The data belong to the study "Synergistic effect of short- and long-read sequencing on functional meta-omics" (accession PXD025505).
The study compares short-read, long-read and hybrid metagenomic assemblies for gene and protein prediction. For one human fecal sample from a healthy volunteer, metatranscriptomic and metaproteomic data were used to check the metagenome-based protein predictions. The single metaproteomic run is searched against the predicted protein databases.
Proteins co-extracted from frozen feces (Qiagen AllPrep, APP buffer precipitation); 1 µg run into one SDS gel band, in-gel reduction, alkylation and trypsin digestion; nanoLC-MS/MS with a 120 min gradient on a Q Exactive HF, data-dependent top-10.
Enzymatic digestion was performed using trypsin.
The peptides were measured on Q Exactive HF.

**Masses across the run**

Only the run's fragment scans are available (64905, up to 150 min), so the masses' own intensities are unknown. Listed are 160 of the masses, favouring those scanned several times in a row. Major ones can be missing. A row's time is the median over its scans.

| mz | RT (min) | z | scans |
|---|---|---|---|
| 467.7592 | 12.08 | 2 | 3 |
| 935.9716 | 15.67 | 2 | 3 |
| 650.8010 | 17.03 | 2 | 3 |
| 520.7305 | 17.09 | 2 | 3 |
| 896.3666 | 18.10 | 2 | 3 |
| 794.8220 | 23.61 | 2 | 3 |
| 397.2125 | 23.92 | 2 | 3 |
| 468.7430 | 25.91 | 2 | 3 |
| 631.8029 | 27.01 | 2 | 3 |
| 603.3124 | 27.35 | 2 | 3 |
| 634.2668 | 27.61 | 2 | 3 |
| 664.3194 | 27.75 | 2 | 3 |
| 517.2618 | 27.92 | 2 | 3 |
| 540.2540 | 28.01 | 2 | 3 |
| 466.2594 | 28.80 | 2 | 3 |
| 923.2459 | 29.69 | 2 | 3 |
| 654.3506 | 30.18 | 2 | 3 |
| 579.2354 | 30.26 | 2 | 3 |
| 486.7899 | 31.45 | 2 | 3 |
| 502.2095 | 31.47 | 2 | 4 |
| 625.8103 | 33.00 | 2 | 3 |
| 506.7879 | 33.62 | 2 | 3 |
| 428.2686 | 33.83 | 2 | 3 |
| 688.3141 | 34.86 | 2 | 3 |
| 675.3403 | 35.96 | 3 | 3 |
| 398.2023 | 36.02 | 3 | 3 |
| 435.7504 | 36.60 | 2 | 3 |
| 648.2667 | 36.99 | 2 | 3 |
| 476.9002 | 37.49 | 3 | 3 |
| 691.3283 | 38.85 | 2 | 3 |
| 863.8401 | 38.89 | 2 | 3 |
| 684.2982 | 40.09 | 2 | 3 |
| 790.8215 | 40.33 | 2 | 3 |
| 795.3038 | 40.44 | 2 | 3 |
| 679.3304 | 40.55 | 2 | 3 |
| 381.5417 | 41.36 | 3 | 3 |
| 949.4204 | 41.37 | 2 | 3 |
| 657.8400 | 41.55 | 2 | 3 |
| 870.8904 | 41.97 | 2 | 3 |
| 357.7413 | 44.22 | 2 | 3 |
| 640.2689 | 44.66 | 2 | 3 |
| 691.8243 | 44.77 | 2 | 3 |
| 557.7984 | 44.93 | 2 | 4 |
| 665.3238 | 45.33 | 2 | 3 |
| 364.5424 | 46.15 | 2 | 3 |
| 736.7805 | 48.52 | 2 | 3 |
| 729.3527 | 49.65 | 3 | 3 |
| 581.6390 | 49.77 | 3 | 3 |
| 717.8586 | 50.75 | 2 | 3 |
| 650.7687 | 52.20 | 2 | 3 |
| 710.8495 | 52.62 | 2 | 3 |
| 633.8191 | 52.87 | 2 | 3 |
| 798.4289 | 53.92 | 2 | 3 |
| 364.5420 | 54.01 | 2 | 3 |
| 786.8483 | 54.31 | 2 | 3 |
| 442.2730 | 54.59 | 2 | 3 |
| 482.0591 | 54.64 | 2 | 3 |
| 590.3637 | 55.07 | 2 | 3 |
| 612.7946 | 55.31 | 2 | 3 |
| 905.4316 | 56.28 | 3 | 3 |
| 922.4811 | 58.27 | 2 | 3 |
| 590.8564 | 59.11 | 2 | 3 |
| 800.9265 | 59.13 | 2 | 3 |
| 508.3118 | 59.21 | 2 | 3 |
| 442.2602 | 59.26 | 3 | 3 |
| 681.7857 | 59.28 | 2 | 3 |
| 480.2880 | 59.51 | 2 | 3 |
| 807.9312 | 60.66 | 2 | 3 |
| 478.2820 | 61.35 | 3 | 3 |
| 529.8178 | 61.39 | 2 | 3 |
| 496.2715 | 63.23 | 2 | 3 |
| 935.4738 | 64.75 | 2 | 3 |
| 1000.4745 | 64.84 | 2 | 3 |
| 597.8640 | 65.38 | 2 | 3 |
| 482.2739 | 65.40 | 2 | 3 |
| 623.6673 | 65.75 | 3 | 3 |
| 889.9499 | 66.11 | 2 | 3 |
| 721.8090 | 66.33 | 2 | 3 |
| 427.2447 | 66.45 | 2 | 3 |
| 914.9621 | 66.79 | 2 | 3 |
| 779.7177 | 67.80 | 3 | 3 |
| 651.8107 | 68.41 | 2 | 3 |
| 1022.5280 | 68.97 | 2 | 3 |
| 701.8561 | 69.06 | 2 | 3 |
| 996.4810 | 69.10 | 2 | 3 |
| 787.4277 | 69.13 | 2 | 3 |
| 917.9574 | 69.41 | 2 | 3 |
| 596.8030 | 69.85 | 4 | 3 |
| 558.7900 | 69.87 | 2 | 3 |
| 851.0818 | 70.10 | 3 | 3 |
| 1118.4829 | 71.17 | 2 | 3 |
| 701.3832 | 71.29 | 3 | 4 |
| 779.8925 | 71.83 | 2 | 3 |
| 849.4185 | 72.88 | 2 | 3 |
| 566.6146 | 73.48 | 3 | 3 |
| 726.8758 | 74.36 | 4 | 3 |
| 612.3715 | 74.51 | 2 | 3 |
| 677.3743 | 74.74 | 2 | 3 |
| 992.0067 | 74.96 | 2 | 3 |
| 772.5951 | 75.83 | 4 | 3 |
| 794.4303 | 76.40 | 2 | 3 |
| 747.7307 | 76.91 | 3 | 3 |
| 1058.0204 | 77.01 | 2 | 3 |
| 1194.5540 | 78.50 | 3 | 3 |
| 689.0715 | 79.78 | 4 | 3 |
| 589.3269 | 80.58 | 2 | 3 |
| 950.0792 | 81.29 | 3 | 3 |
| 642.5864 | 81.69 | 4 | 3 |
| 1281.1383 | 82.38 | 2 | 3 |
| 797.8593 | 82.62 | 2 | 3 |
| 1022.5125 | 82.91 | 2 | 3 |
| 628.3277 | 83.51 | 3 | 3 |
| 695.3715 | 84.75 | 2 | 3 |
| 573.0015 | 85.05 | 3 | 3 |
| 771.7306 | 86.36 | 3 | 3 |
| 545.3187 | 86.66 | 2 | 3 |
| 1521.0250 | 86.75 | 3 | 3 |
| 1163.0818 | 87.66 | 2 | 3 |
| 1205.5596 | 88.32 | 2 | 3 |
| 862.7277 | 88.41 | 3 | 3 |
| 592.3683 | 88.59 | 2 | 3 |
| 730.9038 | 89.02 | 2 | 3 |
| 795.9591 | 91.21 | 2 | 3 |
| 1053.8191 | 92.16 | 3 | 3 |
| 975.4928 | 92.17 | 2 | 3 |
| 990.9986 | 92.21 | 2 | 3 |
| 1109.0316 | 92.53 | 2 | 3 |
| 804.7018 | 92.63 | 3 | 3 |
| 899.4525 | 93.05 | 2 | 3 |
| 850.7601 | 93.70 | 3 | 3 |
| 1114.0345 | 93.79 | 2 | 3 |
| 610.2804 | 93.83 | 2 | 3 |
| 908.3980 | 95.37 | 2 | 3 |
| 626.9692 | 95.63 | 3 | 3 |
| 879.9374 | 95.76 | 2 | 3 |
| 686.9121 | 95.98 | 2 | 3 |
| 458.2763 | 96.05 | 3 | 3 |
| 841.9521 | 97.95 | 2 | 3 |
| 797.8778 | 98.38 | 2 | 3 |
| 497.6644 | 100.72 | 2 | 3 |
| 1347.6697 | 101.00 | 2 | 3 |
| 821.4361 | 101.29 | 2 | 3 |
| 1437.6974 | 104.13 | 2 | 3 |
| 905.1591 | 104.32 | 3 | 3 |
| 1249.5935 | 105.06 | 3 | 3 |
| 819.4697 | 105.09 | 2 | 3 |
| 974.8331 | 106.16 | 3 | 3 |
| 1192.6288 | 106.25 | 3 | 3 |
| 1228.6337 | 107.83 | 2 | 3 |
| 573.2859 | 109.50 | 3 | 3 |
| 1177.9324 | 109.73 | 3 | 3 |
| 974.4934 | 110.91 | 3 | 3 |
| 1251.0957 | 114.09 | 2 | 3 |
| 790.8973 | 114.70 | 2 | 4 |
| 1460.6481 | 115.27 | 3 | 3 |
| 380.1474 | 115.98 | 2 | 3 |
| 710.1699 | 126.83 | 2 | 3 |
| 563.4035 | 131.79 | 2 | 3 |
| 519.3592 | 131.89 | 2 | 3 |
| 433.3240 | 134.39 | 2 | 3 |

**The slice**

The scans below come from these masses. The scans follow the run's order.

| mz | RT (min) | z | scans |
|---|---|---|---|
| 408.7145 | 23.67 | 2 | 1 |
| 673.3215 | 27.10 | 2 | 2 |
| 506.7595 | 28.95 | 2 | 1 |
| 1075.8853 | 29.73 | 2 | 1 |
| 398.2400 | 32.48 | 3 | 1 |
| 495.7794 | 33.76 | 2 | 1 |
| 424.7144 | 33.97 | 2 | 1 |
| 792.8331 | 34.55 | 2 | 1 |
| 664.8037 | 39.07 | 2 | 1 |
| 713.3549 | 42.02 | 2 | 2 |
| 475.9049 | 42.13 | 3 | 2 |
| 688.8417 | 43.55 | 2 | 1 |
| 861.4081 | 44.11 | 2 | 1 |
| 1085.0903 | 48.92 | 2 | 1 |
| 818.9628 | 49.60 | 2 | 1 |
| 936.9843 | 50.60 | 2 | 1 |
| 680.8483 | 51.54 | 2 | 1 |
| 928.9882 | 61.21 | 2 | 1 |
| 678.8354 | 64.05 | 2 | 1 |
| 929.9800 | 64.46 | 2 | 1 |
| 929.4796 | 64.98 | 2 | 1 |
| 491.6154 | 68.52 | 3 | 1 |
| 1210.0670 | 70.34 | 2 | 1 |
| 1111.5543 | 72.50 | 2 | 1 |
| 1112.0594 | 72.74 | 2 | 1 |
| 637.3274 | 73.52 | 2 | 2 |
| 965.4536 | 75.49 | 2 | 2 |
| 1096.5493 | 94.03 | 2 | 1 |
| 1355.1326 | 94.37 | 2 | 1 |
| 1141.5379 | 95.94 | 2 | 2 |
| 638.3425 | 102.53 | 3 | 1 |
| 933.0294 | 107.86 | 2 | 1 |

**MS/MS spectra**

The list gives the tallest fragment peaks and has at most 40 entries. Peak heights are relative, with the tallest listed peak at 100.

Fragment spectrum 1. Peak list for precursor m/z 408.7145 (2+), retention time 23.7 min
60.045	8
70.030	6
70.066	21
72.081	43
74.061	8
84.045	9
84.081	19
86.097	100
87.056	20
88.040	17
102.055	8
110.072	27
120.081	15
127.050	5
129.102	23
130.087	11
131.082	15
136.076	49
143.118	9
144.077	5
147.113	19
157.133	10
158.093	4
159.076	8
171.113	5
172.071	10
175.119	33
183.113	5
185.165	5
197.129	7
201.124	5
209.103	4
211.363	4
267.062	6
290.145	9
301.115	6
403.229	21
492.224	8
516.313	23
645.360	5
Best candidate: NGELLDR (98%)
Fragment assignments:
60.045	8	unassigned
70.030	6	unassigned
70.066	21	unassigned
72.081	43	unassigned
74.061	8	unassigned
84.045	9	immonium E-H2O
84.081	19	unassigned
86.097	100	immonium L/I
87.056	20	a1
88.040	17	immonium D
102.055	8	immonium E
110.072	27	unassigned
120.081	15	unassigned
127.050	5	unassigned
129.102	23	unassigned
130.087	11	unassigned
131.082	15	unassigned
136.076	49	unassigned
143.118	9	unassigned
144.077	5	a2
147.113	19	unassigned
157.133	10	unassigned
158.093	4	y1-NH3
159.076	8	unassigned
171.113	5	unassigned
172.071	10	b2
175.119	33	y1
183.113	5	unassigned
185.165	5	unassigned
197.129	7	unassigned
201.124	5	unassigned
209.103	4	unassigned
211.363	4	unassigned
267.062	6	unassigned
290.145	9	y2
301.115	6	b3
403.229	21	y3
492.224	8	unassigned
516.313	23	y4
645.360	5	y5

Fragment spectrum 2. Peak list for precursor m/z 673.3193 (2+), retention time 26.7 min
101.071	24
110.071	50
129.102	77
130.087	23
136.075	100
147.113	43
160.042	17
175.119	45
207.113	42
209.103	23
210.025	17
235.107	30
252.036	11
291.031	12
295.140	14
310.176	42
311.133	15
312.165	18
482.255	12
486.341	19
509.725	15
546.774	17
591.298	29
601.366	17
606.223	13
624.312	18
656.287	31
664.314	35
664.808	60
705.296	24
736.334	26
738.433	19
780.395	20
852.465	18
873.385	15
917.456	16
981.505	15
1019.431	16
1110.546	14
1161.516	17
Best candidate: QNGEHGVWQYK (99%)
Fragment assignments:
101.071	24	a1
110.071	50	immonium H
129.102	77	y1-H2O
130.087	23	y1-NH3
136.075	100	immonium Y
147.113	43	y1
160.042	17	unassigned
175.119	45	unassigned
207.113	42	unassigned
209.103	23	unassigned
210.025	17	unassigned
235.107	30	unassigned
252.036	11	unassigned
291.031	12	unassigned
295.140	14	unassigned
310.176	42	y2
311.133	15	unassigned
312.165	18	unassigned
482.255	12	unassigned
486.341	19	unassigned
509.725	15	b9-H2O++
546.774	17	unassigned
591.298	29	unassigned
601.366	17	unassigned
606.223	13	b6-NH3
624.312	18	y4
656.287	31	unassigned
664.314	35	precursor-H2O++
664.808	60	precursor-NH3++
705.296	24	b7-NH3
736.334	26	unassigned
738.433	19	unassigned
780.395	20	y6
852.465	18	unassigned
873.385	15	unassigned
917.456	16	y7
981.505	15	unassigned
1019.431	16	b9-NH3
1110.546	14	unassigned
1161.516	17	unassigned

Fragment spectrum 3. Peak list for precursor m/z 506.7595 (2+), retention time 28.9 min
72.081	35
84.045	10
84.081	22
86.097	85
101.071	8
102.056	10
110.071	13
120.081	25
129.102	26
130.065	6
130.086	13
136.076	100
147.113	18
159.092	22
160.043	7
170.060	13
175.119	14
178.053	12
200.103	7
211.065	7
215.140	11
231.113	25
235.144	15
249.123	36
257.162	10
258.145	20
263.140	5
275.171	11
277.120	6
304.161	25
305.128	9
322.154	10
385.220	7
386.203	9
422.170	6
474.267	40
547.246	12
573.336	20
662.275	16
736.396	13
Best candidate: EFYVAQQK (99%)
Fragment assignments:
72.081	35	immonium V
84.045	10	immonium E-H2O
84.081	22	immonium K-NH3
86.097	85	unassigned
101.071	8	immonium Q
102.056	10	a1
110.071	13	unassigned
120.081	25	immonium F
129.102	26	y1-H2O
130.065	6	unassigned
130.086	13	y1-NH3
136.076	100	immonium Y
147.113	18	y1
159.092	22	unassigned
160.043	7	unassigned
170.060	13	unassigned
175.119	14	unassigned
178.053	12	unassigned
200.103	7	int AQ
211.065	7	unassigned
215.140	11	unassigned
231.113	25	unassigned
235.144	15	int YV-CO
249.123	36	a2
257.162	10	y2-H2O
258.145	20	y2-NH3
263.140	5	int YV
275.171	11	y2
277.120	6	b2
304.161	25	unassigned
305.128	9	unassigned
322.154	10	unassigned
385.220	7	y3-H2O
386.203	9	y3-NH3
422.170	6	b3-H2O
474.267	40	y4
547.246	12	unassigned
573.336	20	y5
662.275	16	unassigned
736.396	13	y6

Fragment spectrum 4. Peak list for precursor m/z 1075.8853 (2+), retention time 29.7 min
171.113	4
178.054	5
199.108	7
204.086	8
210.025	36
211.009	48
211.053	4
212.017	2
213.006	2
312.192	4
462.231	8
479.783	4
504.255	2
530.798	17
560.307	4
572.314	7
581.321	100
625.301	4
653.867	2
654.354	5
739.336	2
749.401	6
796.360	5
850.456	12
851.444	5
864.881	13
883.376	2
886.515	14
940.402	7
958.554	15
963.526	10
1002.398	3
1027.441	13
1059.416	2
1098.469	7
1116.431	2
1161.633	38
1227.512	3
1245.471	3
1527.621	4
Best candidate: no reliable match

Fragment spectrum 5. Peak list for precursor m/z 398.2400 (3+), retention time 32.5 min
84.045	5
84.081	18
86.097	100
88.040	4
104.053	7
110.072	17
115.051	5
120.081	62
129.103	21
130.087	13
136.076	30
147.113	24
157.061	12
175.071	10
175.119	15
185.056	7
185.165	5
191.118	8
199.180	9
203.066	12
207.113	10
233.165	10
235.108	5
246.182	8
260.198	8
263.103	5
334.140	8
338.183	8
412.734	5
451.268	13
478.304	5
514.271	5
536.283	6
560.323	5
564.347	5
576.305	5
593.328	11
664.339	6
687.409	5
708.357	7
Best candidate: ILAAHAGLAEVK (90%)
Fragment assignments:
84.045	5	immonium E-H2O
84.081	18	immonium K-NH3
86.097	100	immonium L/I
88.040	4	unassigned
104.053	7	unassigned
110.072	17	immonium H
115.051	5	unassigned
120.081	62	unassigned
129.103	21	y1-H2O
130.087	13	y1-NH3
136.076	30	unassigned
147.113	24	y1
157.061	12	unassigned
175.071	10	unassigned
175.119	15	unassigned
185.056	7	unassigned
185.165	5	unassigned
191.118	8	unassigned
199.180	9	a2
203.066	12	unassigned
207.113	10	unassigned
233.165	10	unassigned
235.108	5	unassigned
246.182	8	y2
260.198	8	unassigned
263.103	5	unassigned
334.140	8	unassigned
338.183	8	unassigned
412.734	5	y8++
451.268	13	unassigned
478.304	5	unassigned
514.271	5	unassigned
536.283	6	unassigned
560.323	5	unassigned
564.347	5	unassigned
576.305	5	unassigned
593.328	11	unassigned
664.339	6	unassigned
687.409	5	y7
708.357	7	unassigned

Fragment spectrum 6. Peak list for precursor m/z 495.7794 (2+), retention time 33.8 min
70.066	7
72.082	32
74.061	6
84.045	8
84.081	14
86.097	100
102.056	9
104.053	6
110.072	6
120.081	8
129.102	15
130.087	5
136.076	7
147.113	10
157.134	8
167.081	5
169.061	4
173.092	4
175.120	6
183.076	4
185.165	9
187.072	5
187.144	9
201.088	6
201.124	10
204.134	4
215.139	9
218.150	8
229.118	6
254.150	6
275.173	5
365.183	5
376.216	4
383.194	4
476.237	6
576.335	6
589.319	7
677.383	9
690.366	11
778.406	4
Best candidate: EAITSLTAGK (99%)
Fragment assignments:
70.066	7	unassigned
72.082	32	unassigned
74.061	6	immonium T
84.045	8	immonium E-H2O
84.081	14	immonium K-NH3
86.097	100	immonium L/I
102.056	9	a1
104.053	6	unassigned
110.072	6	unassigned
120.081	8	unassigned
129.102	15	y1-H2O
130.087	5	y1-NH3
136.076	7	unassigned
147.113	10	y1
157.134	8	unassigned
167.081	5	unassigned
169.061	4	unassigned
173.092	4	a2
175.120	6	unassigned
183.076	4	b2-H2O
185.165	9	unassigned
187.072	5	unassigned
187.144	9	int IT-CO
201.088	6	b2
201.124	10	int SL
204.134	4	y2
215.139	9	int IT
218.150	8	unassigned
229.118	6	unassigned
254.150	6	unassigned
275.173	5	y3
365.183	5	unassigned
376.216	4	y4
383.194	4	unassigned
476.237	6	unassigned
576.335	6	y6
589.319	7	unassigned
677.383	9	y7
690.366	11	unassigned
778.406	4	unassigned

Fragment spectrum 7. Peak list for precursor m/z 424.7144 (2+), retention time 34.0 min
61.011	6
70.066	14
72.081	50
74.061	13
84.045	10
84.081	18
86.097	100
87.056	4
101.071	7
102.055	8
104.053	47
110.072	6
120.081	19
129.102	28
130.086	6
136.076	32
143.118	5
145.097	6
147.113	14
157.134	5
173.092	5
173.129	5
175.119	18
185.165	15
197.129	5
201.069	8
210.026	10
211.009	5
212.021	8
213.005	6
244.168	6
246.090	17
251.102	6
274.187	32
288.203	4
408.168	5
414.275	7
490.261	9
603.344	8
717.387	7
Best candidate: MNITDVR (70%)
Fragment assignments:
61.011	6	unassigned
70.066	14	unassigned
72.081	50	immonium V
74.061	13	immonium T
84.045	10	unassigned
84.081	18	unassigned
86.097	100	immonium L/I
87.056	4	immonium N
101.071	7	unassigned
102.055	8	unassigned
104.053	47	immonium M
110.072	6	unassigned
120.081	19	unassigned
129.102	28	unassigned
130.086	6	unassigned
136.076	32	unassigned
143.118	5	unassigned
145.097	6	unassigned
147.113	14	unassigned
157.134	5	unassigned
173.092	5	unassigned
173.129	5	unassigned
175.119	18	y1
185.165	15	unassigned
197.129	5	unassigned
201.069	8	unassigned
210.026	10	unassigned
211.009	5	unassigned
212.021	8	unassigned
213.005	6	unassigned
244.168	6	unassigned
246.090	17	b2
251.102	6	unassigned
274.187	32	y2
288.203	4	unassigned
408.168	5	unassigned
414.275	7	unassigned
490.261	9	y4
603.344	8	y5
717.387	7	y6

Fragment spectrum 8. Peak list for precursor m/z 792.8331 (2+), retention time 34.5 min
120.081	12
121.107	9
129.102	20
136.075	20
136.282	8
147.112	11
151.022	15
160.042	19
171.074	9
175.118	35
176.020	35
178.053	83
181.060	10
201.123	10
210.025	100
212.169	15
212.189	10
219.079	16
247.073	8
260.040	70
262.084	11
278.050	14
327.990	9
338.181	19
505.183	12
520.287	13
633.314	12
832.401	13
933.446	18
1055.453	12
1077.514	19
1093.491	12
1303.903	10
Best candidate: DMTSGC[Carbamidomethyl]TAQAC[Carbamidomethyl]NLR (90%)
Fragment assignments:
120.081	12	unassigned
121.107	9	unassigned
129.102	20	unassigned
136.075	20	unassigned
136.282	8	unassigned
147.112	11	unassigned
151.022	15	unassigned
160.042	19	unassigned
171.074	9	unassigned
175.118	35	y1
176.020	35	unassigned
178.053	83	unassigned
181.060	10	unassigned
201.123	10	unassigned
210.025	100	unassigned
212.169	15	unassigned
212.189	10	unassigned
219.079	16	a2
247.073	8	b2
260.040	70	unassigned
262.084	11	unassigned
278.050	14	unassigned
327.990	9	unassigned
338.181	19	unassigned
505.183	12	unassigned
520.287	13	unassigned
633.314	12	y5
832.401	13	y7
933.446	18	y8
1055.453	12	unassigned
1077.514	19	unassigned
1093.491	12	y9
1303.903	10	unassigned

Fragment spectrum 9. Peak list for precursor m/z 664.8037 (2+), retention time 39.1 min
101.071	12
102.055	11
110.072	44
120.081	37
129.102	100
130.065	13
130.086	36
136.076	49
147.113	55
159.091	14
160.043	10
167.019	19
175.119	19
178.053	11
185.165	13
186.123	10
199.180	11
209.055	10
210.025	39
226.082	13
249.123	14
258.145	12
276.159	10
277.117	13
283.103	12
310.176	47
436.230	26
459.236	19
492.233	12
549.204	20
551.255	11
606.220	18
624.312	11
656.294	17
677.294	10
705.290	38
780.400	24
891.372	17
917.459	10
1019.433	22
Against scan 2, this peptide measures about 17.03 Da lighter. Shared peaks include that scan's y1, y2, y4, y6 and y7.
Best candidate: [Gln->pyro-Glu]-QNGEHGVWQYK (99%)
Fragment assignments:
101.071	12	immonium Q
102.055	11	immonium E
110.072	44	immonium H
120.081	37	unassigned
129.102	100	y1-H2O
130.065	13	unassigned
130.086	36	y1-NH3
136.076	49	immonium Y
147.113	55	y1
159.091	14	immonium W
160.043	10	unassigned
167.019	19	unassigned
175.119	19	unassigned
178.053	11	unassigned
185.165	13	unassigned
186.123	10	unassigned
199.180	11	unassigned
209.055	10	b2-NH3
210.025	39	unassigned
226.082	13	b2
249.123	14	unassigned
258.145	12	unassigned
276.159	10	unassigned
277.117	13	unassigned
283.103	12	b3
310.176	47	y2
436.230	26	unassigned
459.236	19	y7++
492.233	12	unassigned
549.204	20	b5
551.255	11	unassigned
606.220	18	b6
624.312	11	y4
656.294	17	precursor-NH3++
677.294	10	a7
705.290	38	b7
780.400	24	y6
891.372	17	b8
917.459	10	y7
1019.433	22	b9

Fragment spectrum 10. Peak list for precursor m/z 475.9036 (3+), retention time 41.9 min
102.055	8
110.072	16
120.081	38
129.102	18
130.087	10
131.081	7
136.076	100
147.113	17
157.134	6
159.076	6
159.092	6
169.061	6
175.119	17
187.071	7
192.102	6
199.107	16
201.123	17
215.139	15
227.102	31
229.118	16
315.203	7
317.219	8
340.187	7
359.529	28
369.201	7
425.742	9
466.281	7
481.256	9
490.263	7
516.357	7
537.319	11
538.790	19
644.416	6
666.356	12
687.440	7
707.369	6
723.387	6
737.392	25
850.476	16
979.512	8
Best candidate: EGYPEIAEAYKR (99%)
Fragment assignments:
102.055	8	a1
110.072	16	unassigned
120.081	38	unassigned
129.102	18	unassigned
130.087	10	unassigned
131.081	7	unassigned
136.076	100	immonium Y
147.113	17	unassigned
157.134	6	unassigned
159.076	6	a2
159.092	6	unassigned
169.061	6	b2-H2O
175.119	17	y1
187.071	7	b2
192.102	6	unassigned
199.107	16	int PE-CO
201.123	17	unassigned
215.139	15	unassigned
227.102	31	int PE
229.118	16	unassigned
315.203	7	unassigned
317.219	8	unassigned
340.187	7	int PEI
359.529	28	y9+++
369.201	7	y6++
425.742	9	y7++
466.281	7	y3
481.256	9	y8-H2O++
490.263	7	y8++
516.357	7	unassigned
537.319	11	y4
538.790	19	y9++
644.416	6	unassigned
666.356	12	y5
687.440	7	unassigned
707.369	6	unassigned
723.387	6	unassigned
737.392	25	y6
850.476	16	y7
979.512	8	y8

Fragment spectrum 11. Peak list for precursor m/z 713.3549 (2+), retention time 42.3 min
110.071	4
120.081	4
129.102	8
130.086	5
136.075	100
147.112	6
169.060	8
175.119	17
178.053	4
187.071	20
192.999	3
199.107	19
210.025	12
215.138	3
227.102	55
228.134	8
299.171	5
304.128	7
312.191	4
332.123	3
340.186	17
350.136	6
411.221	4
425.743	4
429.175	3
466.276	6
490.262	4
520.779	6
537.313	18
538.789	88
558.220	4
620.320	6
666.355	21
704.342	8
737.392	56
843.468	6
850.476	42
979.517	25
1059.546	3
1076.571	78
The same neutral mass as scan 10, at another charge and at about the same time. Recurring here: scan 10's y4, y5, y6, y7, y7++, y8, y8++ and y9++.
Best candidate: EGYPEIAEAYKR (99%)
Fragment assignments:
110.071	4	unassigned
120.081	4	unassigned
129.102	8	unassigned
130.086	5	unassigned
136.075	100	immonium Y
147.112	6	unassigned
169.060	8	b2-H2O
175.119	17	y1
178.053	4	unassigned
187.071	20	b2
192.999	3	unassigned
199.107	19	int PE-CO
210.025	12	unassigned
215.138	3	unassigned
227.102	55	int PE
228.134	8	unassigned
299.171	5	unassigned
304.128	7	unassigned
312.191	4	unassigned
332.123	3	b3-H2O
340.186	17	int PEI
350.136	6	b3
411.221	4	int PEIA
425.743	4	y7++
429.175	3	b4-H2O
466.276	6	y3
490.262	4	y8++
520.779	6	unassigned
537.313	18	y4
538.789	88	y9++
558.220	4	b5-H2O
620.320	6	y10++
666.355	21	y5
704.342	8	precursor-H2O++
737.392	56	y6
843.468	6	unassigned
850.476	42	y7
979.517	25	y8
1059.546	3	y9-NH3
1076.571	78	y9

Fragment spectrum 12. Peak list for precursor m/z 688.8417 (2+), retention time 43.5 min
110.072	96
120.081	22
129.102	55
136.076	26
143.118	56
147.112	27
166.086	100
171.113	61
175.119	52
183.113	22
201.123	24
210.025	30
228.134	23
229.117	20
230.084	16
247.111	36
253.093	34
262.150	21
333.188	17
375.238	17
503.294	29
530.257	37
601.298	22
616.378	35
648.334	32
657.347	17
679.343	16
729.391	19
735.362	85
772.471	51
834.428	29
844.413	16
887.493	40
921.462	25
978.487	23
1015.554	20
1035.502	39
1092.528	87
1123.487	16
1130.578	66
Best candidate: VM[Oxidation]DQDGVIQLSR (90%)
Fragment assignments:
110.072	96	unassigned
120.081	22	unassigned
129.102	55	unassigned
136.076	26	unassigned
143.118	56	unassigned
147.112	27	unassigned
166.086	100	unassigned
171.113	61	unassigned
175.119	52	y1
183.113	22	b2-CH4SO
201.123	24	unassigned
210.025	30	unassigned
228.134	23	unassigned
229.117	20	unassigned
230.084	16	unassigned
247.111	36	b2
253.093	34	unassigned
262.150	21	y2
333.188	17	unassigned
375.238	17	y3
503.294	29	y4
530.257	37	unassigned
601.298	22	unassigned
616.378	35	y5
648.334	32	unassigned
657.347	17	unassigned
679.343	16	unassigned
729.391	19	unassigned
735.362	85	unassigned
772.471	51	y7
834.428	29	unassigned
844.413	16	unassigned
887.493	40	y8
921.462	25	unassigned
978.487	23	unassigned
1015.554	20	y9
1035.502	39	unassigned
1092.528	87	unassigned
1123.487	16	unassigned
1130.578	66	y10
Another precursor seems to contribute: IGLGGGSVSSVETGR/2 at m/z 688.36, with 171.113 b2 | 333.188 y3 | 648.334 y6 | 735.362 y7 | 834.428 y8 | 921.462 y9 | 978.487 y10 | 1035.502 y11 | 1092.528 y12

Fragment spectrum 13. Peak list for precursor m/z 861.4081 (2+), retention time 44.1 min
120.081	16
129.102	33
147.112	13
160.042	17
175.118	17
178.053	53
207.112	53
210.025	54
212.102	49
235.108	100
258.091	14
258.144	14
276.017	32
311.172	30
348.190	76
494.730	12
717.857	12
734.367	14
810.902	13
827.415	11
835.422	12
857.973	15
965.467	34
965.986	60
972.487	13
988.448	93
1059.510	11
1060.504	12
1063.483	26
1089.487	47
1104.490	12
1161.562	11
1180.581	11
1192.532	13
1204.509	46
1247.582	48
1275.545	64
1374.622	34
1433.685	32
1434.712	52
Best candidate: SFIVADTPGHEEYTR (99%)
Fragment assignments:
120.081	16	immonium F
129.102	33	unassigned
147.112	13	unassigned
160.042	17	unassigned
175.118	17	y1
178.053	53	unassigned
207.112	53	a2
210.025	54	unassigned
212.102	49	unassigned
235.108	100	b2
258.091	14	unassigned
258.144	14	unassigned
276.017	32	unassigned
311.172	30	unassigned
348.190	76	b3
494.730	12	y8++
717.857	12	unassigned
734.367	14	b7
810.902	13	unassigned
827.415	11	unassigned
835.422	12	unassigned
857.973	15	unassigned
965.467	34	unassigned
965.986	60	unassigned
972.487	13	unassigned
988.448	93	y8
1059.510	11	unassigned
1060.504	12	unassigned
1063.483	26	unassigned
1089.487	47	y9
1104.490	12	unassigned
1161.562	11	unassigned
1180.581	11	unassigned
1192.532	13	unassigned
1204.509	46	y10
1247.582	48	unassigned
1275.545	64	y11
1374.622	34	y12
1433.685	32	unassigned
1434.712	52	unassigned
Another precursor seems to contribute: M[Oxidation]SGEC[Carbamidomethyl]APNVSVSVSTSHTTISGGGSR/3 at m/z 861.07, with 835.422 y9 | 972.487 y10 | 1059.510 y11 | 1433.685 y15

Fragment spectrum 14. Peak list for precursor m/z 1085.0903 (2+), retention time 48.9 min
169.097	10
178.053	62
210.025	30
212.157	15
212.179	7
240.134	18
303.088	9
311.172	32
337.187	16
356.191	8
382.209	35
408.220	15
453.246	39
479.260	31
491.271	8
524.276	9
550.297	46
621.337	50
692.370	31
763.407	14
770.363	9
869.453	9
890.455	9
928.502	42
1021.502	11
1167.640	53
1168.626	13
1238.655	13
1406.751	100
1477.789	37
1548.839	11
Best candidate: AAPAPAAAAAPAAPAAPASAGAVEVK (90%)
Fragment assignments:
169.097	10	int AP
178.053	62	unassigned
210.025	30	unassigned
212.157	15	unassigned
212.179	7	unassigned
240.134	18	b3
303.088	9	unassigned
311.172	32	b4
337.187	16	int APAP
356.191	8	unassigned
382.209	35	int PAAAA
408.220	15	b5
453.246	39	int PAAAAA
479.260	31	b6
491.271	8	unassigned
524.276	9	unassigned
550.297	46	b7
621.337	50	b8
692.370	31	b9
763.407	14	b10
770.363	9	unassigned
869.453	9	unassigned
890.455	9	unassigned
928.502	42	y10
1021.502	11	unassigned
1167.640	53	y13
1168.626	13	unassigned
1238.655	13	y14
1406.751	100	y16
1477.789	37	y17
1548.839	11	y18

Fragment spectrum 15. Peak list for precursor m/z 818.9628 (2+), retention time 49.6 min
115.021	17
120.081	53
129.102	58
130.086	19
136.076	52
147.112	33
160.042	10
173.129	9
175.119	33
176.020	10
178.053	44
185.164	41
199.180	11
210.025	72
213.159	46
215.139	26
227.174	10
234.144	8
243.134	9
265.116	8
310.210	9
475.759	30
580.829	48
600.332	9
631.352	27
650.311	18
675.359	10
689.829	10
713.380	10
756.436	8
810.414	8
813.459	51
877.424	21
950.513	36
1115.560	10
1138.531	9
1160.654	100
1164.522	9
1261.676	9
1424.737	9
Best candidate: IVYTPLHGTGNIPVR (75%); alternatively IVYTPLHGTGNLPVR (25%)
Fragment assignments for the leading candidate:
115.021	17	unassigned
120.081	53	unassigned
129.102	58	unassigned
130.086	19	unassigned
136.076	52	immonium Y
147.112	33	unassigned
160.042	10	unassigned
173.129	9	unassigned
175.119	33	y1
176.020	10	unassigned
178.053	44	unassigned
185.164	41	a2
199.180	11	unassigned
210.025	72	unassigned
213.159	46	b2
215.139	26	unassigned
227.174	10	unassigned
234.144	8	unassigned
243.134	9	unassigned
265.116	8	int YT
310.210	9	int IPV
475.759	30	y9++
580.829	48	y11++
600.332	9	unassigned
631.352	27	y12++
650.311	18	unassigned
675.359	10	unassigned
689.829	10	unassigned
713.380	10	unassigned
756.436	8	y7
810.414	8	unassigned
813.459	51	y8
877.424	21	unassigned
950.513	36	y9
1115.560	10	unassigned
1138.531	9	unassigned
1160.654	100	y11
1164.522	9	unassigned
1261.676	9	unassigned
1424.737	9	unassigned

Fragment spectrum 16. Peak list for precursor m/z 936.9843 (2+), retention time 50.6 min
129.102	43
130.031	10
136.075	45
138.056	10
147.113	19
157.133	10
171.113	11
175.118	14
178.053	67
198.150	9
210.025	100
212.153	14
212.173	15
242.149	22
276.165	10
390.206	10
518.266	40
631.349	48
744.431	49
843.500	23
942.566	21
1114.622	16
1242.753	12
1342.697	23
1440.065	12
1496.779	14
Best candidate: AAVAAM[Oxidation]NNGDVVLLQNTR (99%)
Fragment assignments:
129.102	43	unassigned
130.031	10	unassigned
136.075	45	unassigned
138.056	10	unassigned
147.113	19	unassigned
157.133	10	unassigned
171.113	11	int AV
175.118	14	y1
178.053	67	unassigned
198.150	9	unassigned
210.025	100	unassigned
212.153	14	unassigned
212.173	15	unassigned
242.149	22	b3
276.165	10	y2
390.206	10	y3
518.266	40	y4
631.349	48	y5
744.431	49	y6
843.500	23	y7
942.566	21	y8
1114.622	16	y10
1242.753	12	unassigned
1342.697	23	y12
1440.065	12	unassigned
1496.779	14	y14-CH4SO

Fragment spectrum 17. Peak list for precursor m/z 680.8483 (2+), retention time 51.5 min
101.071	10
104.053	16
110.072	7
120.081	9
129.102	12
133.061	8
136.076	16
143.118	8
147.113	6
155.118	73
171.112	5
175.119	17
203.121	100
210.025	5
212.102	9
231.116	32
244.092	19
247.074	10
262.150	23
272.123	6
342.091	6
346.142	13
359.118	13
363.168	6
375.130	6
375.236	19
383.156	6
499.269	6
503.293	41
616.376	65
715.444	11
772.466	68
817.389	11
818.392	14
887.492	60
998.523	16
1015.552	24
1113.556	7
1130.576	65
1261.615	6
Against scan 12, the neutral mass is about 15.99 Da lighter. Shared peaks include that scan's y2, y3, y4, y5, y7, y8, y9 and y10.
Best candidate: VMDQDGVIQLSR (99%)
Fragment assignments:
101.071	10	immonium Q
104.053	16	immonium M
110.072	7	unassigned
120.081	9	unassigned
129.102	12	unassigned
133.061	8	unassigned
136.076	16	unassigned
143.118	8	unassigned
147.113	6	unassigned
155.118	73	unassigned
171.112	5	unassigned
175.119	17	y1
203.121	100	a2
210.025	5	unassigned
212.102	9	unassigned
231.116	32	b2
244.092	19	int DQ
247.074	10	int MD
262.150	23	y2
272.123	6	int DGV
342.091	6	unassigned
346.142	13	b3
359.118	13	int DQD
363.168	6	unassigned
375.130	6	int MDQ
375.236	19	y3
383.156	6	unassigned
499.269	6	y9-H2O++
503.293	41	y4
616.376	65	y5
715.444	11	y6
772.466	68	y7
817.389	11	unassigned
818.392	14	unassigned
887.492	60	y8
998.523	16	y9-NH3
1015.552	24	y9
1113.556	7	y10-NH3
1130.576	65	y10
1261.615	6	y11

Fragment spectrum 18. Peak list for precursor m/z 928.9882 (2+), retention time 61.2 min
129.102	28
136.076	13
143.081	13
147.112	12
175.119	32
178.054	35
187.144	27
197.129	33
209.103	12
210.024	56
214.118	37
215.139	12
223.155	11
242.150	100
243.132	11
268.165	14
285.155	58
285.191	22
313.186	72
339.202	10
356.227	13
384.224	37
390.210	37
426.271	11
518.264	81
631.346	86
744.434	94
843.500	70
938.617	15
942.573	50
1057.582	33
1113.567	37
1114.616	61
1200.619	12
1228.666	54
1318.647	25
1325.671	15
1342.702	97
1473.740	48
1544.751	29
Relative to scan 16, this peptide measures about 15.99 Da lighter. Recurring here: scan 16's y3, y4, y5, y6, y7, y8, y10 and y12.
Best candidate: AAVAAMNNGDVVLLQNTR (99%)
Fragment assignments:
129.102	28	unassigned
136.076	13	unassigned
143.081	13	b2
147.112	12	unassigned
175.119	32	y1
178.054	35	unassigned
187.144	27	unassigned
197.129	33	unassigned
209.103	12	unassigned
210.024	56	unassigned
214.118	37	unassigned
215.139	12	unassigned
223.155	11	unassigned
242.150	100	b3
243.132	11	unassigned
268.165	14	unassigned
285.155	58	unassigned
285.191	22	a4
313.186	72	b4
339.202	10	unassigned
356.227	13	a5
384.224	37	b5
390.210	37	y3
426.271	11	unassigned
518.264	81	y4
631.346	86	y5
744.434	94	y6
843.500	70	y7
938.617	15	unassigned
942.573	50	y8
1057.582	33	y9
1113.567	37	unassigned
1114.616	61	y10
1200.619	12	unassigned
1228.666	54	y11
1318.647	25	unassigned
1325.671	15	y12-NH3
1342.702	97	y12
1473.740	48	y13
1544.751	29	unassigned

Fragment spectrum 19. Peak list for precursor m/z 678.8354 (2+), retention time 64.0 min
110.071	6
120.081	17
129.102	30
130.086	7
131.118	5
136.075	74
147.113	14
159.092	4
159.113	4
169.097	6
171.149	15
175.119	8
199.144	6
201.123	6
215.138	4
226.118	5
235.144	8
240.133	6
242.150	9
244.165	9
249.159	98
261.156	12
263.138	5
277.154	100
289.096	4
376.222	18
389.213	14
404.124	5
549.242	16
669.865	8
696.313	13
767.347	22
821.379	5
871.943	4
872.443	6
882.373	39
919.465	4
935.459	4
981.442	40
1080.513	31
Best candidate: LYVVDAFC[Carbamidomethyl]GANK (99%)
Fragment assignments:
110.071	6	unassigned
120.081	17	immonium F
129.102	30	y1-H2O
130.086	7	y1-NH3
131.118	5	unassigned
136.075	74	immonium Y
147.113	14	y1
159.092	4	unassigned
159.113	4	unassigned
169.097	6	unassigned
171.149	15	int VV-CO
175.119	8	unassigned
199.144	6	int VV
201.123	6	unassigned
215.138	4	unassigned
226.118	5	unassigned
235.144	8	int YV-CO
240.133	6	unassigned
242.150	9	unassigned
244.165	9	unassigned
249.159	98	a2
261.156	12	y2
263.138	5	int YV
277.154	100	b2
289.096	4	int C[Carbamidomethyl]GA
376.222	18	b3
389.213	14	y4
404.124	5	unassigned
549.242	16	y5
669.865	8	unassigned
696.313	13	y6
767.347	22	y7
821.379	5	unassigned
871.943	4	unassigned
872.443	6	unassigned
882.373	39	y8
919.465	4	unassigned
935.459	4	unassigned
981.442	40	y9
1080.513	31	y10

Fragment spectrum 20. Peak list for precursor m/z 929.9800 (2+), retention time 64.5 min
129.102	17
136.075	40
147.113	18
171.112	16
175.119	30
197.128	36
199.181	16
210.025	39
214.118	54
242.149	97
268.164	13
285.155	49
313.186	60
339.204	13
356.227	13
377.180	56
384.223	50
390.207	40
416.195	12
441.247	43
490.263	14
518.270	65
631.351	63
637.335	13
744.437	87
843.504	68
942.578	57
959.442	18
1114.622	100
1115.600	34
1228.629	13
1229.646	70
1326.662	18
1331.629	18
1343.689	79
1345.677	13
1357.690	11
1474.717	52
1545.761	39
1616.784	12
Best candidate: AAVAAMNN[Deamidated]GDVVLLQNTR via the M+1 peak (90%)
Fragment assignments:
129.102	17	unassigned
136.075	40	unassigned
147.113	18	unassigned
171.112	16	int AV
175.119	30	y1
197.128	36	unassigned
199.181	16	unassigned
210.025	39	unassigned
214.118	54	unassigned
242.149	97	b3
268.164	13	unassigned
285.155	49	unassigned
313.186	60	b4
339.204	13	unassigned
356.227	13	a5
377.180	56	unassigned
384.223	50	b5
390.207	40	y3
416.195	12	unassigned
441.247	43	unassigned
490.263	14	unassigned
518.270	65	y4
631.351	63	y5
637.335	13	unassigned
744.437	87	y6
843.504	68	y7
942.578	57	y8
959.442	18	unassigned
1114.622	100	y10
1115.600	34	unassigned
1228.629	13	unassigned
1229.646	70	y11
1326.662	18	y12-NH3
1331.629	18	unassigned
1343.689	79	y12
1345.677	13	unassigned
1357.690	11	unassigned
1474.717	52	y13
1545.761	39	y14
1616.784	12	y15

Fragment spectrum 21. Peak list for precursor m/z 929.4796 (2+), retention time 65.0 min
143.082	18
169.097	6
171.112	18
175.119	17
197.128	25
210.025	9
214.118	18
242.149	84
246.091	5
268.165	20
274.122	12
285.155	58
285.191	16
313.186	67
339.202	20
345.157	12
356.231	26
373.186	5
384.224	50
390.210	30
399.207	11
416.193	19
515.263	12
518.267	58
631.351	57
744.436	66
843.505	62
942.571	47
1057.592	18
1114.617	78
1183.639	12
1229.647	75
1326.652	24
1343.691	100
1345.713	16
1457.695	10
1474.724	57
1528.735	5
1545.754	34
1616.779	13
Against scan 18, the neutral mass is about 0.98 Da heavier. The peaks in common include scan 18's y3, y4, y5, y6, y7, y8, y9 and y10. Moved by the same mass: that scan's y11 to 1229.647, y12 to 1343.691, y13 to 1474.724.
Best candidate: AAVAAMNN[Deamidated]GDVVLLQNTR (99%)
Fragment assignments:
143.082	18	b2
169.097	6	unassigned
171.112	18	int AV
175.119	17	y1
197.128	25	unassigned
210.025	9	unassigned
214.118	18	unassigned
242.149	84	b3
246.091	5	int MN
268.165	20	unassigned
274.122	12	int AAM
285.155	58	unassigned
285.191	16	a4
313.186	67	b4
339.202	20	unassigned
345.157	12	unassigned
356.231	26	a5
373.186	5	y3-NH3
384.224	50	b5
390.210	30	y3
399.207	11	unassigned
416.193	19	unassigned
515.263	12	b6
518.267	58	y4
631.351	57	y5
744.436	66	y6
843.505	62	y7
942.571	47	y8
1057.592	18	y9
1114.617	78	y10
1183.639	12	unassigned
1229.647	75	y11
1326.652	24	y12-NH3
1343.691	100	y12
1345.713	16	unassigned
1457.695	10	y13-NH3
1474.724	57	y13
1528.735	5	y14-NH3
1545.754	34	y14
1616.779	13	unassigned

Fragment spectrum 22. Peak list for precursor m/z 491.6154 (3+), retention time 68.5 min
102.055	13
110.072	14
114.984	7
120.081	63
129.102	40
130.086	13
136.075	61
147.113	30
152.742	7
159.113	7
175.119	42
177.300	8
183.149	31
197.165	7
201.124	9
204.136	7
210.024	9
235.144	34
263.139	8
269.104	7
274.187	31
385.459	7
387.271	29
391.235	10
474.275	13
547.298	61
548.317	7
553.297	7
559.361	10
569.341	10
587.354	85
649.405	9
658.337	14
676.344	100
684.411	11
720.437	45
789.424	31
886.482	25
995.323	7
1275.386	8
Best candidate: KLTMLPIEC[Carbamidomethyl]IVR (99%)
Fragment assignments:
102.055	13	immonium E
110.072	14	unassigned
114.984	7	unassigned
120.081	63	unassigned
129.102	40	unassigned
130.086	13	unassigned
136.075	61	unassigned
147.113	30	unassigned
152.742	7	unassigned
159.113	7	unassigned
175.119	42	y1
177.300	8	unassigned
183.149	31	unassigned
197.165	7	unassigned
201.124	9	unassigned
204.136	7	unassigned
210.024	9	unassigned
235.144	34	unassigned
263.139	8	unassigned
269.104	7	unassigned
274.187	31	y2
385.459	7	unassigned
387.271	29	y3
391.235	10	unassigned
474.275	13	b4
547.298	61	y4
548.317	7	unassigned
553.297	7	unassigned
559.361	10	a5
569.341	10	b5-H2O
587.354	85	b5
649.405	9	unassigned
658.337	14	y5-H2O
676.344	100	y5
684.411	11	b6
720.437	45	unassigned
789.424	31	y6
886.482	25	y7
995.323	7	unassigned
1275.386	8	unassigned

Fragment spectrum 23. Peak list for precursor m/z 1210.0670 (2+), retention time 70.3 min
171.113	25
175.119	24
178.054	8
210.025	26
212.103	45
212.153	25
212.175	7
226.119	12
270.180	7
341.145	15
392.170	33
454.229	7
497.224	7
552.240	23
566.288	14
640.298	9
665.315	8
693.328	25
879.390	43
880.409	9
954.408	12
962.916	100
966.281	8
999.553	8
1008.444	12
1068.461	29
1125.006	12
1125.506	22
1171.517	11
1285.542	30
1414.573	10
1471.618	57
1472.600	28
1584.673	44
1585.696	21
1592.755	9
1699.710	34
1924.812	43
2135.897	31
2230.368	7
Best candidate: AVLPNPQDLGENYEGETSIGC[Carbamidomethyl]R (99%)
Fragment assignments:
171.113	25	b2
175.119	24	y1
178.054	8	unassigned
210.025	26	unassigned
212.103	45	int PN
212.153	25	unassigned
212.175	7	unassigned
226.119	12	int PQ
270.180	7	unassigned
341.145	15	int PQD
392.170	33	y3
454.229	7	int PQDL
497.224	7	unassigned
552.240	23	int PNPQD
566.288	14	unassigned
640.298	9	unassigned
665.315	8	unassigned
693.328	25	y6
879.390	43	y8
880.409	9	unassigned
954.408	12	y17-NH3++
962.916	100	y17++
966.281	8	unassigned
999.553	8	unassigned
1008.444	12	y9
1068.461	29	y19++
1125.006	12	y20++
1125.506	22	y20++ isotope
1171.517	11	y10
1285.542	30	y11
1414.573	10	y12
1471.618	57	y13
1472.600	28	unassigned
1584.673	44	y14
1585.696	21	unassigned
1592.755	9	unassigned
1699.710	34	y15
1924.812	43	y17
2135.897	31	y19
2230.368	7	unassigned

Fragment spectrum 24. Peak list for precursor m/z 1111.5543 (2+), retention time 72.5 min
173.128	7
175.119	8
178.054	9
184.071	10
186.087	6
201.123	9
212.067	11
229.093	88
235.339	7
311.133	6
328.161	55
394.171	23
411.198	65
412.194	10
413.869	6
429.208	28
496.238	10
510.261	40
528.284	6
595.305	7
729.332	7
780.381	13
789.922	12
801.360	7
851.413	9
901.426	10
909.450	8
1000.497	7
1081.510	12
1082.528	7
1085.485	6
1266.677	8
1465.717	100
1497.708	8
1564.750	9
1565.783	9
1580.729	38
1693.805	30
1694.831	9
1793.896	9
Best candidate: NNVTVLDPSSITEAGQVDAYK via the M+1 peak (99%)
Fragment assignments:
173.128	7	int VT-CO
175.119	8	unassigned
178.054	9	unassigned
184.071	10	unassigned
186.087	6	int GQ
201.123	9	int VT
212.067	11	b2-NH3
229.093	88	b2
235.339	7	unassigned
311.133	6	b3-NH3
328.161	55	b3
394.171	23	unassigned
411.198	65	b4-H2O
412.194	10	unassigned
413.869	6	unassigned
429.208	28	b4
496.238	10	y4
510.261	40	b5-H2O
528.284	6	b5
595.305	7	y5
729.332	7	unassigned
780.381	13	y7
789.922	12	unassigned
801.360	7	unassigned
851.413	9	y8
901.426	10	unassigned
909.450	8	unassigned
1000.497	7	unassigned
1081.510	12	y10
1082.528	7	unassigned
1085.485	6	unassigned
1266.677	8	unassigned
1465.717	100	y14
1497.708	8	unassigned
1564.750	9	unassigned
1565.783	9	unassigned
1580.729	38	y15
1693.805	30	y16
1694.831	9	unassigned
1793.896	9	unassigned

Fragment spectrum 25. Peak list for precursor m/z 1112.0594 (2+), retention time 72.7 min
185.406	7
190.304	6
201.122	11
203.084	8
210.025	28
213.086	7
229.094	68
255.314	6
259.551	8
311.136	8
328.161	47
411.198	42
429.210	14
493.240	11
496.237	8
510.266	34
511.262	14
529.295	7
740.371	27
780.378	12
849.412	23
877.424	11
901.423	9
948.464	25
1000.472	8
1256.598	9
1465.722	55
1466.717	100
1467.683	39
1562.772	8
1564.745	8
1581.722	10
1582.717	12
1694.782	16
Best candidate: NNVTVLDPSSITEAGQVDAYK via the M+2 peak (90%)
Fragment assignments:
185.406	7	unassigned
190.304	6	unassigned
201.122	11	int VT
203.084	8	unassigned
210.025	28	unassigned
213.086	7	int DP
229.094	68	b2
255.314	6	unassigned
259.551	8	unassigned
311.136	8	b3-NH3
328.161	47	b3
411.198	42	b4-H2O
429.210	14	b4
493.240	11	unassigned
496.237	8	y4
510.266	34	b5-H2O
511.262	14	unassigned
529.295	7	unassigned
740.371	27	unassigned
780.378	12	y7
849.412	23	unassigned
877.424	11	unassigned
901.423	9	unassigned
948.464	25	unassigned
1000.472	8	unassigned
1256.598	9	unassigned
1465.722	55	y14
1466.717	100	y14 isotope
1467.683	39	unassigned
1562.772	8	unassigned
1564.745	8	unassigned
1581.722	10	unassigned
1582.717	12	unassigned
1694.782	16	unassigned

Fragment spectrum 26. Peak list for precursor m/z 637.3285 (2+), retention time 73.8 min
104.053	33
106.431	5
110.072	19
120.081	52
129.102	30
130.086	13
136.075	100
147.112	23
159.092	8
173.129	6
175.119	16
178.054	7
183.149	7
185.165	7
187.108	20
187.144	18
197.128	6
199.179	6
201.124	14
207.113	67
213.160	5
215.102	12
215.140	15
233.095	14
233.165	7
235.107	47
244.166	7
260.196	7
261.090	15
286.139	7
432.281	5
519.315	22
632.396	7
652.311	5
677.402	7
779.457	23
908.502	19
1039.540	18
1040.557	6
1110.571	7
Best candidate: YAMEFISTALK (99%)
Fragment assignments:
104.053	33	immonium M
106.431	5	unassigned
110.072	19	unassigned
120.081	52	immonium F
129.102	30	y1-H2O
130.086	13	y1-NH3
136.075	100	immonium Y
147.112	23	y1
159.092	8	unassigned
173.129	6	int IS-CO
175.119	16	unassigned
178.054	7	unassigned
183.149	7	unassigned
185.165	7	unassigned
187.108	20	unassigned
187.144	18	unassigned
197.128	6	unassigned
199.179	6	unassigned
201.124	14	int IS
207.113	67	a2
213.160	5	unassigned
215.102	12	unassigned
215.140	15	unassigned
233.095	14	int ME-CO
233.165	7	unassigned
235.107	47	b2
244.166	7	unassigned
260.196	7	y2
261.090	15	int ME
286.139	7	unassigned
432.281	5	y4
519.315	22	y5
632.396	7	y6
652.311	5	unassigned
677.402	7	unassigned
779.457	23	y7
908.502	19	y8
1039.540	18	y9
1040.557	6	unassigned
1110.571	7	y10

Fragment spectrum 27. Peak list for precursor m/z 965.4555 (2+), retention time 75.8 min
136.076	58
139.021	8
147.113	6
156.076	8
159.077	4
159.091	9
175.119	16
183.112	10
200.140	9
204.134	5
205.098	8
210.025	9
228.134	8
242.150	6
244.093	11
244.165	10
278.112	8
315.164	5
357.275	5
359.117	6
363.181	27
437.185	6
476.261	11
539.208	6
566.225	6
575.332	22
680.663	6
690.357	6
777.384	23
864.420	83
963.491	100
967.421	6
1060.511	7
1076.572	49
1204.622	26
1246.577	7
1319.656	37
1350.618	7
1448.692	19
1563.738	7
Best candidate: FGYNEDQIVSSDVIGMR (99%)
Fragment assignments:
136.076	58	immonium Y
139.021	8	unassigned
147.113	6	unassigned
156.076	8	unassigned
159.077	4	unassigned
159.091	9	unassigned
175.119	16	y1
183.112	10	unassigned
200.140	9	unassigned
204.134	5	unassigned
205.098	8	b2
210.025	9	unassigned
228.134	8	unassigned
242.150	6	int QI
244.093	11	int NE
244.165	10	unassigned
278.112	8	int YN
315.164	5	unassigned
357.275	5	unassigned
359.117	6	int NED
363.181	27	y3
437.185	6	unassigned
476.261	11	y4
539.208	6	unassigned
566.225	6	unassigned
575.332	22	y5
680.663	6	unassigned
690.357	6	y6
777.384	23	y7
864.420	83	y8
963.491	100	y9
967.421	6	b8
1060.511	7	unassigned
1076.572	49	y10
1204.622	26	y11
1246.577	7	unassigned
1319.656	37	y12
1350.618	7	unassigned
1448.692	19	y13
1563.738	7	unassigned

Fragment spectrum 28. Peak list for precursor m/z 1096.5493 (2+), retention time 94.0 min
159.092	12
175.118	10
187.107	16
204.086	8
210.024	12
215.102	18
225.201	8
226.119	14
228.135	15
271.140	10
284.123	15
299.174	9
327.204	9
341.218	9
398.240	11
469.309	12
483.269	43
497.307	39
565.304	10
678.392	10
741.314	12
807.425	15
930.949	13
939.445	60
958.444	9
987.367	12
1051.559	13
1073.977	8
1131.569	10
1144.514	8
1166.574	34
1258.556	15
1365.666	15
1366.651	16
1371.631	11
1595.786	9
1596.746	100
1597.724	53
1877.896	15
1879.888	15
Best candidate: no peptide assigned

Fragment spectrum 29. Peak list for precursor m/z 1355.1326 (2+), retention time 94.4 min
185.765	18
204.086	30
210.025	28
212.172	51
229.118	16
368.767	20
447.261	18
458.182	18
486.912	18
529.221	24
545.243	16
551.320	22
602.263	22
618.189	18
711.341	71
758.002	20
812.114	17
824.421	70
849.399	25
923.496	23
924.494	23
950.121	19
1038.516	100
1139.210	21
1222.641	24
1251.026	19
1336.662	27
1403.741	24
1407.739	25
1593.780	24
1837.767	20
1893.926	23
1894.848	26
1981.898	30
Best candidate: DLNDAAQSGNEDAANAIDVLC[Carbamidomethyl]YGIAK via the M+1 peak (60%); alternatively DLNDAAQSGN[Deamidated]EDAANAIDVLC[Carbamidomethyl]YGIAK (30%)
Fragment assignments for the leading candidate:
185.765	18	unassigned
204.086	30	unassigned
210.025	28	unassigned
212.172	51	unassigned
229.118	16	b2
368.767	20	unassigned
447.261	18	unassigned
458.182	18	b4
486.912	18	unassigned
529.221	24	b5
545.243	16	unassigned
551.320	22	y5
602.263	22	unassigned
618.189	18	unassigned
711.341	71	y6
758.002	20	unassigned
812.114	17	unassigned
824.421	70	y7
849.399	25	unassigned
923.496	23	y8
924.494	23	y8 isotope
950.121	19	unassigned
1038.516	100	y9
1139.210	21	unassigned
1222.641	24	y11
1251.026	19	unassigned
1336.662	27	y12
1403.741	24	unassigned
1407.739	25	y13
1593.780	24	y15
1837.767	20	unassigned
1893.926	23	y18
1894.848	26	unassigned
1981.898	30	unassigned

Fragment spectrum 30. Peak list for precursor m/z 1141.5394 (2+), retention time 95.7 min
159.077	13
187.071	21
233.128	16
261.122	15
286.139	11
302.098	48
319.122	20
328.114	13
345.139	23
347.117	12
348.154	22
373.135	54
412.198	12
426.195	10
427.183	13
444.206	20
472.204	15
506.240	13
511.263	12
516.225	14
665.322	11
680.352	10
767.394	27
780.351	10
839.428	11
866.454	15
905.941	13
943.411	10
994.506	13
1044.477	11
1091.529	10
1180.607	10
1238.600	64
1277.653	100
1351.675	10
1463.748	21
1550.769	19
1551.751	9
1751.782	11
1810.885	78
Best candidate: GEDAVPYSWPWQVSLQYEK (99%)
Fragment assignments:
159.077	13	a2
187.071	21	b2
233.128	16	int PY-CO
261.122	15	int PY
286.139	11	int DAV
302.098	48	b3
319.122	20	unassigned
328.114	13	unassigned
345.139	23	a4
347.117	12	unassigned
348.154	22	int PYS
373.135	54	b4
412.198	12	int PWQ
426.195	10	unassigned
427.183	13	unassigned
444.206	20	a5
472.204	15	b5
506.240	13	unassigned
511.263	12	int PWQV
516.225	14	unassigned
665.322	11	unassigned
680.352	10	y5
767.394	27	y6
780.351	10	unassigned
839.428	11	unassigned
866.454	15	y7
905.941	13	y14++
943.411	10	unassigned
994.506	13	y8
1044.477	11	unassigned
1091.529	10	unassigned
1180.607	10	y9
1238.600	64	unassigned
1277.653	100	y10
1351.675	10	unassigned
1463.748	21	y11
1550.769	19	y12
1551.751	9	unassigned
1751.782	11	unassigned
1810.885	78	y14

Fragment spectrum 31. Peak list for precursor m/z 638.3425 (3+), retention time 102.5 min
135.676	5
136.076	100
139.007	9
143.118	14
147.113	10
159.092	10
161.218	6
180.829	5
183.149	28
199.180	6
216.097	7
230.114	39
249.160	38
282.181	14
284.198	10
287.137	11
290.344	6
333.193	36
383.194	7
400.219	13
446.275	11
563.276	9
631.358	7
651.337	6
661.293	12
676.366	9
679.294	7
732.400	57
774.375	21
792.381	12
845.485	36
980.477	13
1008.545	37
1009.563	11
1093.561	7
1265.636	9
Best candidate: TQATGYGLLYLTNALWK (99%)
Fragment assignments:
135.676	5	unassigned
136.076	100	immonium Y
139.007	9	unassigned
143.118	14	unassigned
147.113	10	y1
159.092	10	immonium W
161.218	6	unassigned
180.829	5	unassigned
183.149	28	unassigned
199.180	6	unassigned
216.097	7	int TN
230.114	39	b2
249.160	38	unassigned
282.181	14	unassigned
284.198	10	int GLL
287.137	11	int TNA
290.344	6	unassigned
333.193	36	y2
383.194	7	unassigned
400.219	13	int LTNA
446.275	11	y3
563.276	9	unassigned
631.358	7	y5
651.337	6	unassigned
661.293	12	b7-H2O
676.366	9	unassigned
679.294	7	b7
732.400	57	y6
774.375	21	b8-H2O
792.381	12	b8
845.485	36	y7
980.477	13	unassigned
1008.545	37	y8
1009.563	11	unassigned
1093.561	7	unassigned
1265.636	9	b12-NH3

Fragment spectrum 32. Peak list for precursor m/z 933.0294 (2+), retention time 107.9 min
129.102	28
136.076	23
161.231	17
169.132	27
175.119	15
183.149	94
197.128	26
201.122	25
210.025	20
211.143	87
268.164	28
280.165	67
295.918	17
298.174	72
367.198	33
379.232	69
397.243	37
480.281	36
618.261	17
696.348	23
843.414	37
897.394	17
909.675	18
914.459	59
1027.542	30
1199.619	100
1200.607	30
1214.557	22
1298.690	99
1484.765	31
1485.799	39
Best candidate: GIPLSVVTAIAFSELYGK (99%)
Fragment assignments:
129.102	28	y1-H2O
136.076	23	immonium Y
161.231	17	unassigned
169.132	27	unassigned
175.119	15	unassigned
183.149	94	unassigned
197.128	26	unassigned
201.122	25	unassigned
210.025	20	unassigned
211.143	87	unassigned
268.164	28	b3
280.165	67	int PLS-H2O
295.918	17	unassigned
298.174	72	int PLS
367.198	33	y3
379.232	69	unassigned
397.243	37	int PLSV
480.281	36	y4
618.261	17	unassigned
696.348	23	y6
843.414	37	y7
897.394	17	unassigned
909.675	18	unassigned
914.459	59	y8
1027.542	30	y9
1199.619	100	y11
1200.607	30	unassigned
1214.557	22	unassigned
1298.690	99	y12
1484.765	31	unassigned
1485.799	39	unassigned

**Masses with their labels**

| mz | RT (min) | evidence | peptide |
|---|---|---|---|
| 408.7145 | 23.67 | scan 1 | NGELLDR |
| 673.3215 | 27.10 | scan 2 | QNGEHGVWQYK |
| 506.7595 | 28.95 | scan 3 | EFYVAQQK |
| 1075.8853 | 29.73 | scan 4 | unknown |
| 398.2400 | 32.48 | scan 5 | ILAAHAGLAEVK |
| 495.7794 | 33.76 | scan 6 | EAITSLTAGK |
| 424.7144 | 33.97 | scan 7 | MNITDVR (uncertain) |
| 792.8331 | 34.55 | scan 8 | DMTSGC[Carbamidomethyl]TAQAC[Carbamidomethyl]NLR |
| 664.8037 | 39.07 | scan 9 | [Gln->pyro-Glu]-QNGEHGVWQYK |
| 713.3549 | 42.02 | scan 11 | EGYPEIAEAYKR |
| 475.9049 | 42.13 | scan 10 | EGYPEIAEAYKR |
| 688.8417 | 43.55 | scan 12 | VM[Oxidation]DQDGVIQLSR |
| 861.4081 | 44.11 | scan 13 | SFIVADTPGHEEYTR |
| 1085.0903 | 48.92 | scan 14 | AAPAPAAAAAPAAPAAPASAGAVEVK |
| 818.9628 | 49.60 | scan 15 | IVYTPLHGTGNIPVR (I or L uncertain) |
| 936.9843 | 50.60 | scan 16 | AAVAAM[Oxidation]NNGDVVLLQNTR |
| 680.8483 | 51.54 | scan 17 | VMDQDGVIQLSR |
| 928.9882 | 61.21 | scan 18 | AAVAAMNNGDVVLLQNTR |
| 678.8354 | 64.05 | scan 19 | LYVVDAFC[Carbamidomethyl]GANK |
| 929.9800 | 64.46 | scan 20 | AAVAAMNN[Deamidated]GDVVLLQNTR via the M+1 peak |
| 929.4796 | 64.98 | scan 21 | AAVAAMNN[Deamidated]GDVVLLQNTR |
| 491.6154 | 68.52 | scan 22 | KLTMLPIEC[Carbamidomethyl]IVR |
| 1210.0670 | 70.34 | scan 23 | AVLPNPQDLGENYEGETSIGC[Carbamidomethyl]R |
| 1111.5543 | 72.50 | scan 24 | NNVTVLDPSSITEAGQVDAYK via the M+1 peak |
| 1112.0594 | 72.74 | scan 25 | NNVTVLDPSSITEAGQVDAYK via the M+2 peak |
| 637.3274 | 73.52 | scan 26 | YAMEFISTALK |
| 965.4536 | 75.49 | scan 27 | FGYNEDQIVSSDVIGMR |
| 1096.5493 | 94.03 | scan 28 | unknown |
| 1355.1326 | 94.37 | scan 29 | DLNDAAQSGNEDAANAIDVLC[Carbamidomethyl]YGIAK via the M+1 peak (uncertain) |
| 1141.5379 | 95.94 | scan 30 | GEDAVPYSWPWQVSLQYEK |
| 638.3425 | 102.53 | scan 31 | TQATGYGLLYLTNALWK |
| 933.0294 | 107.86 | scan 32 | GIPLSVVTAIAFSELYGK |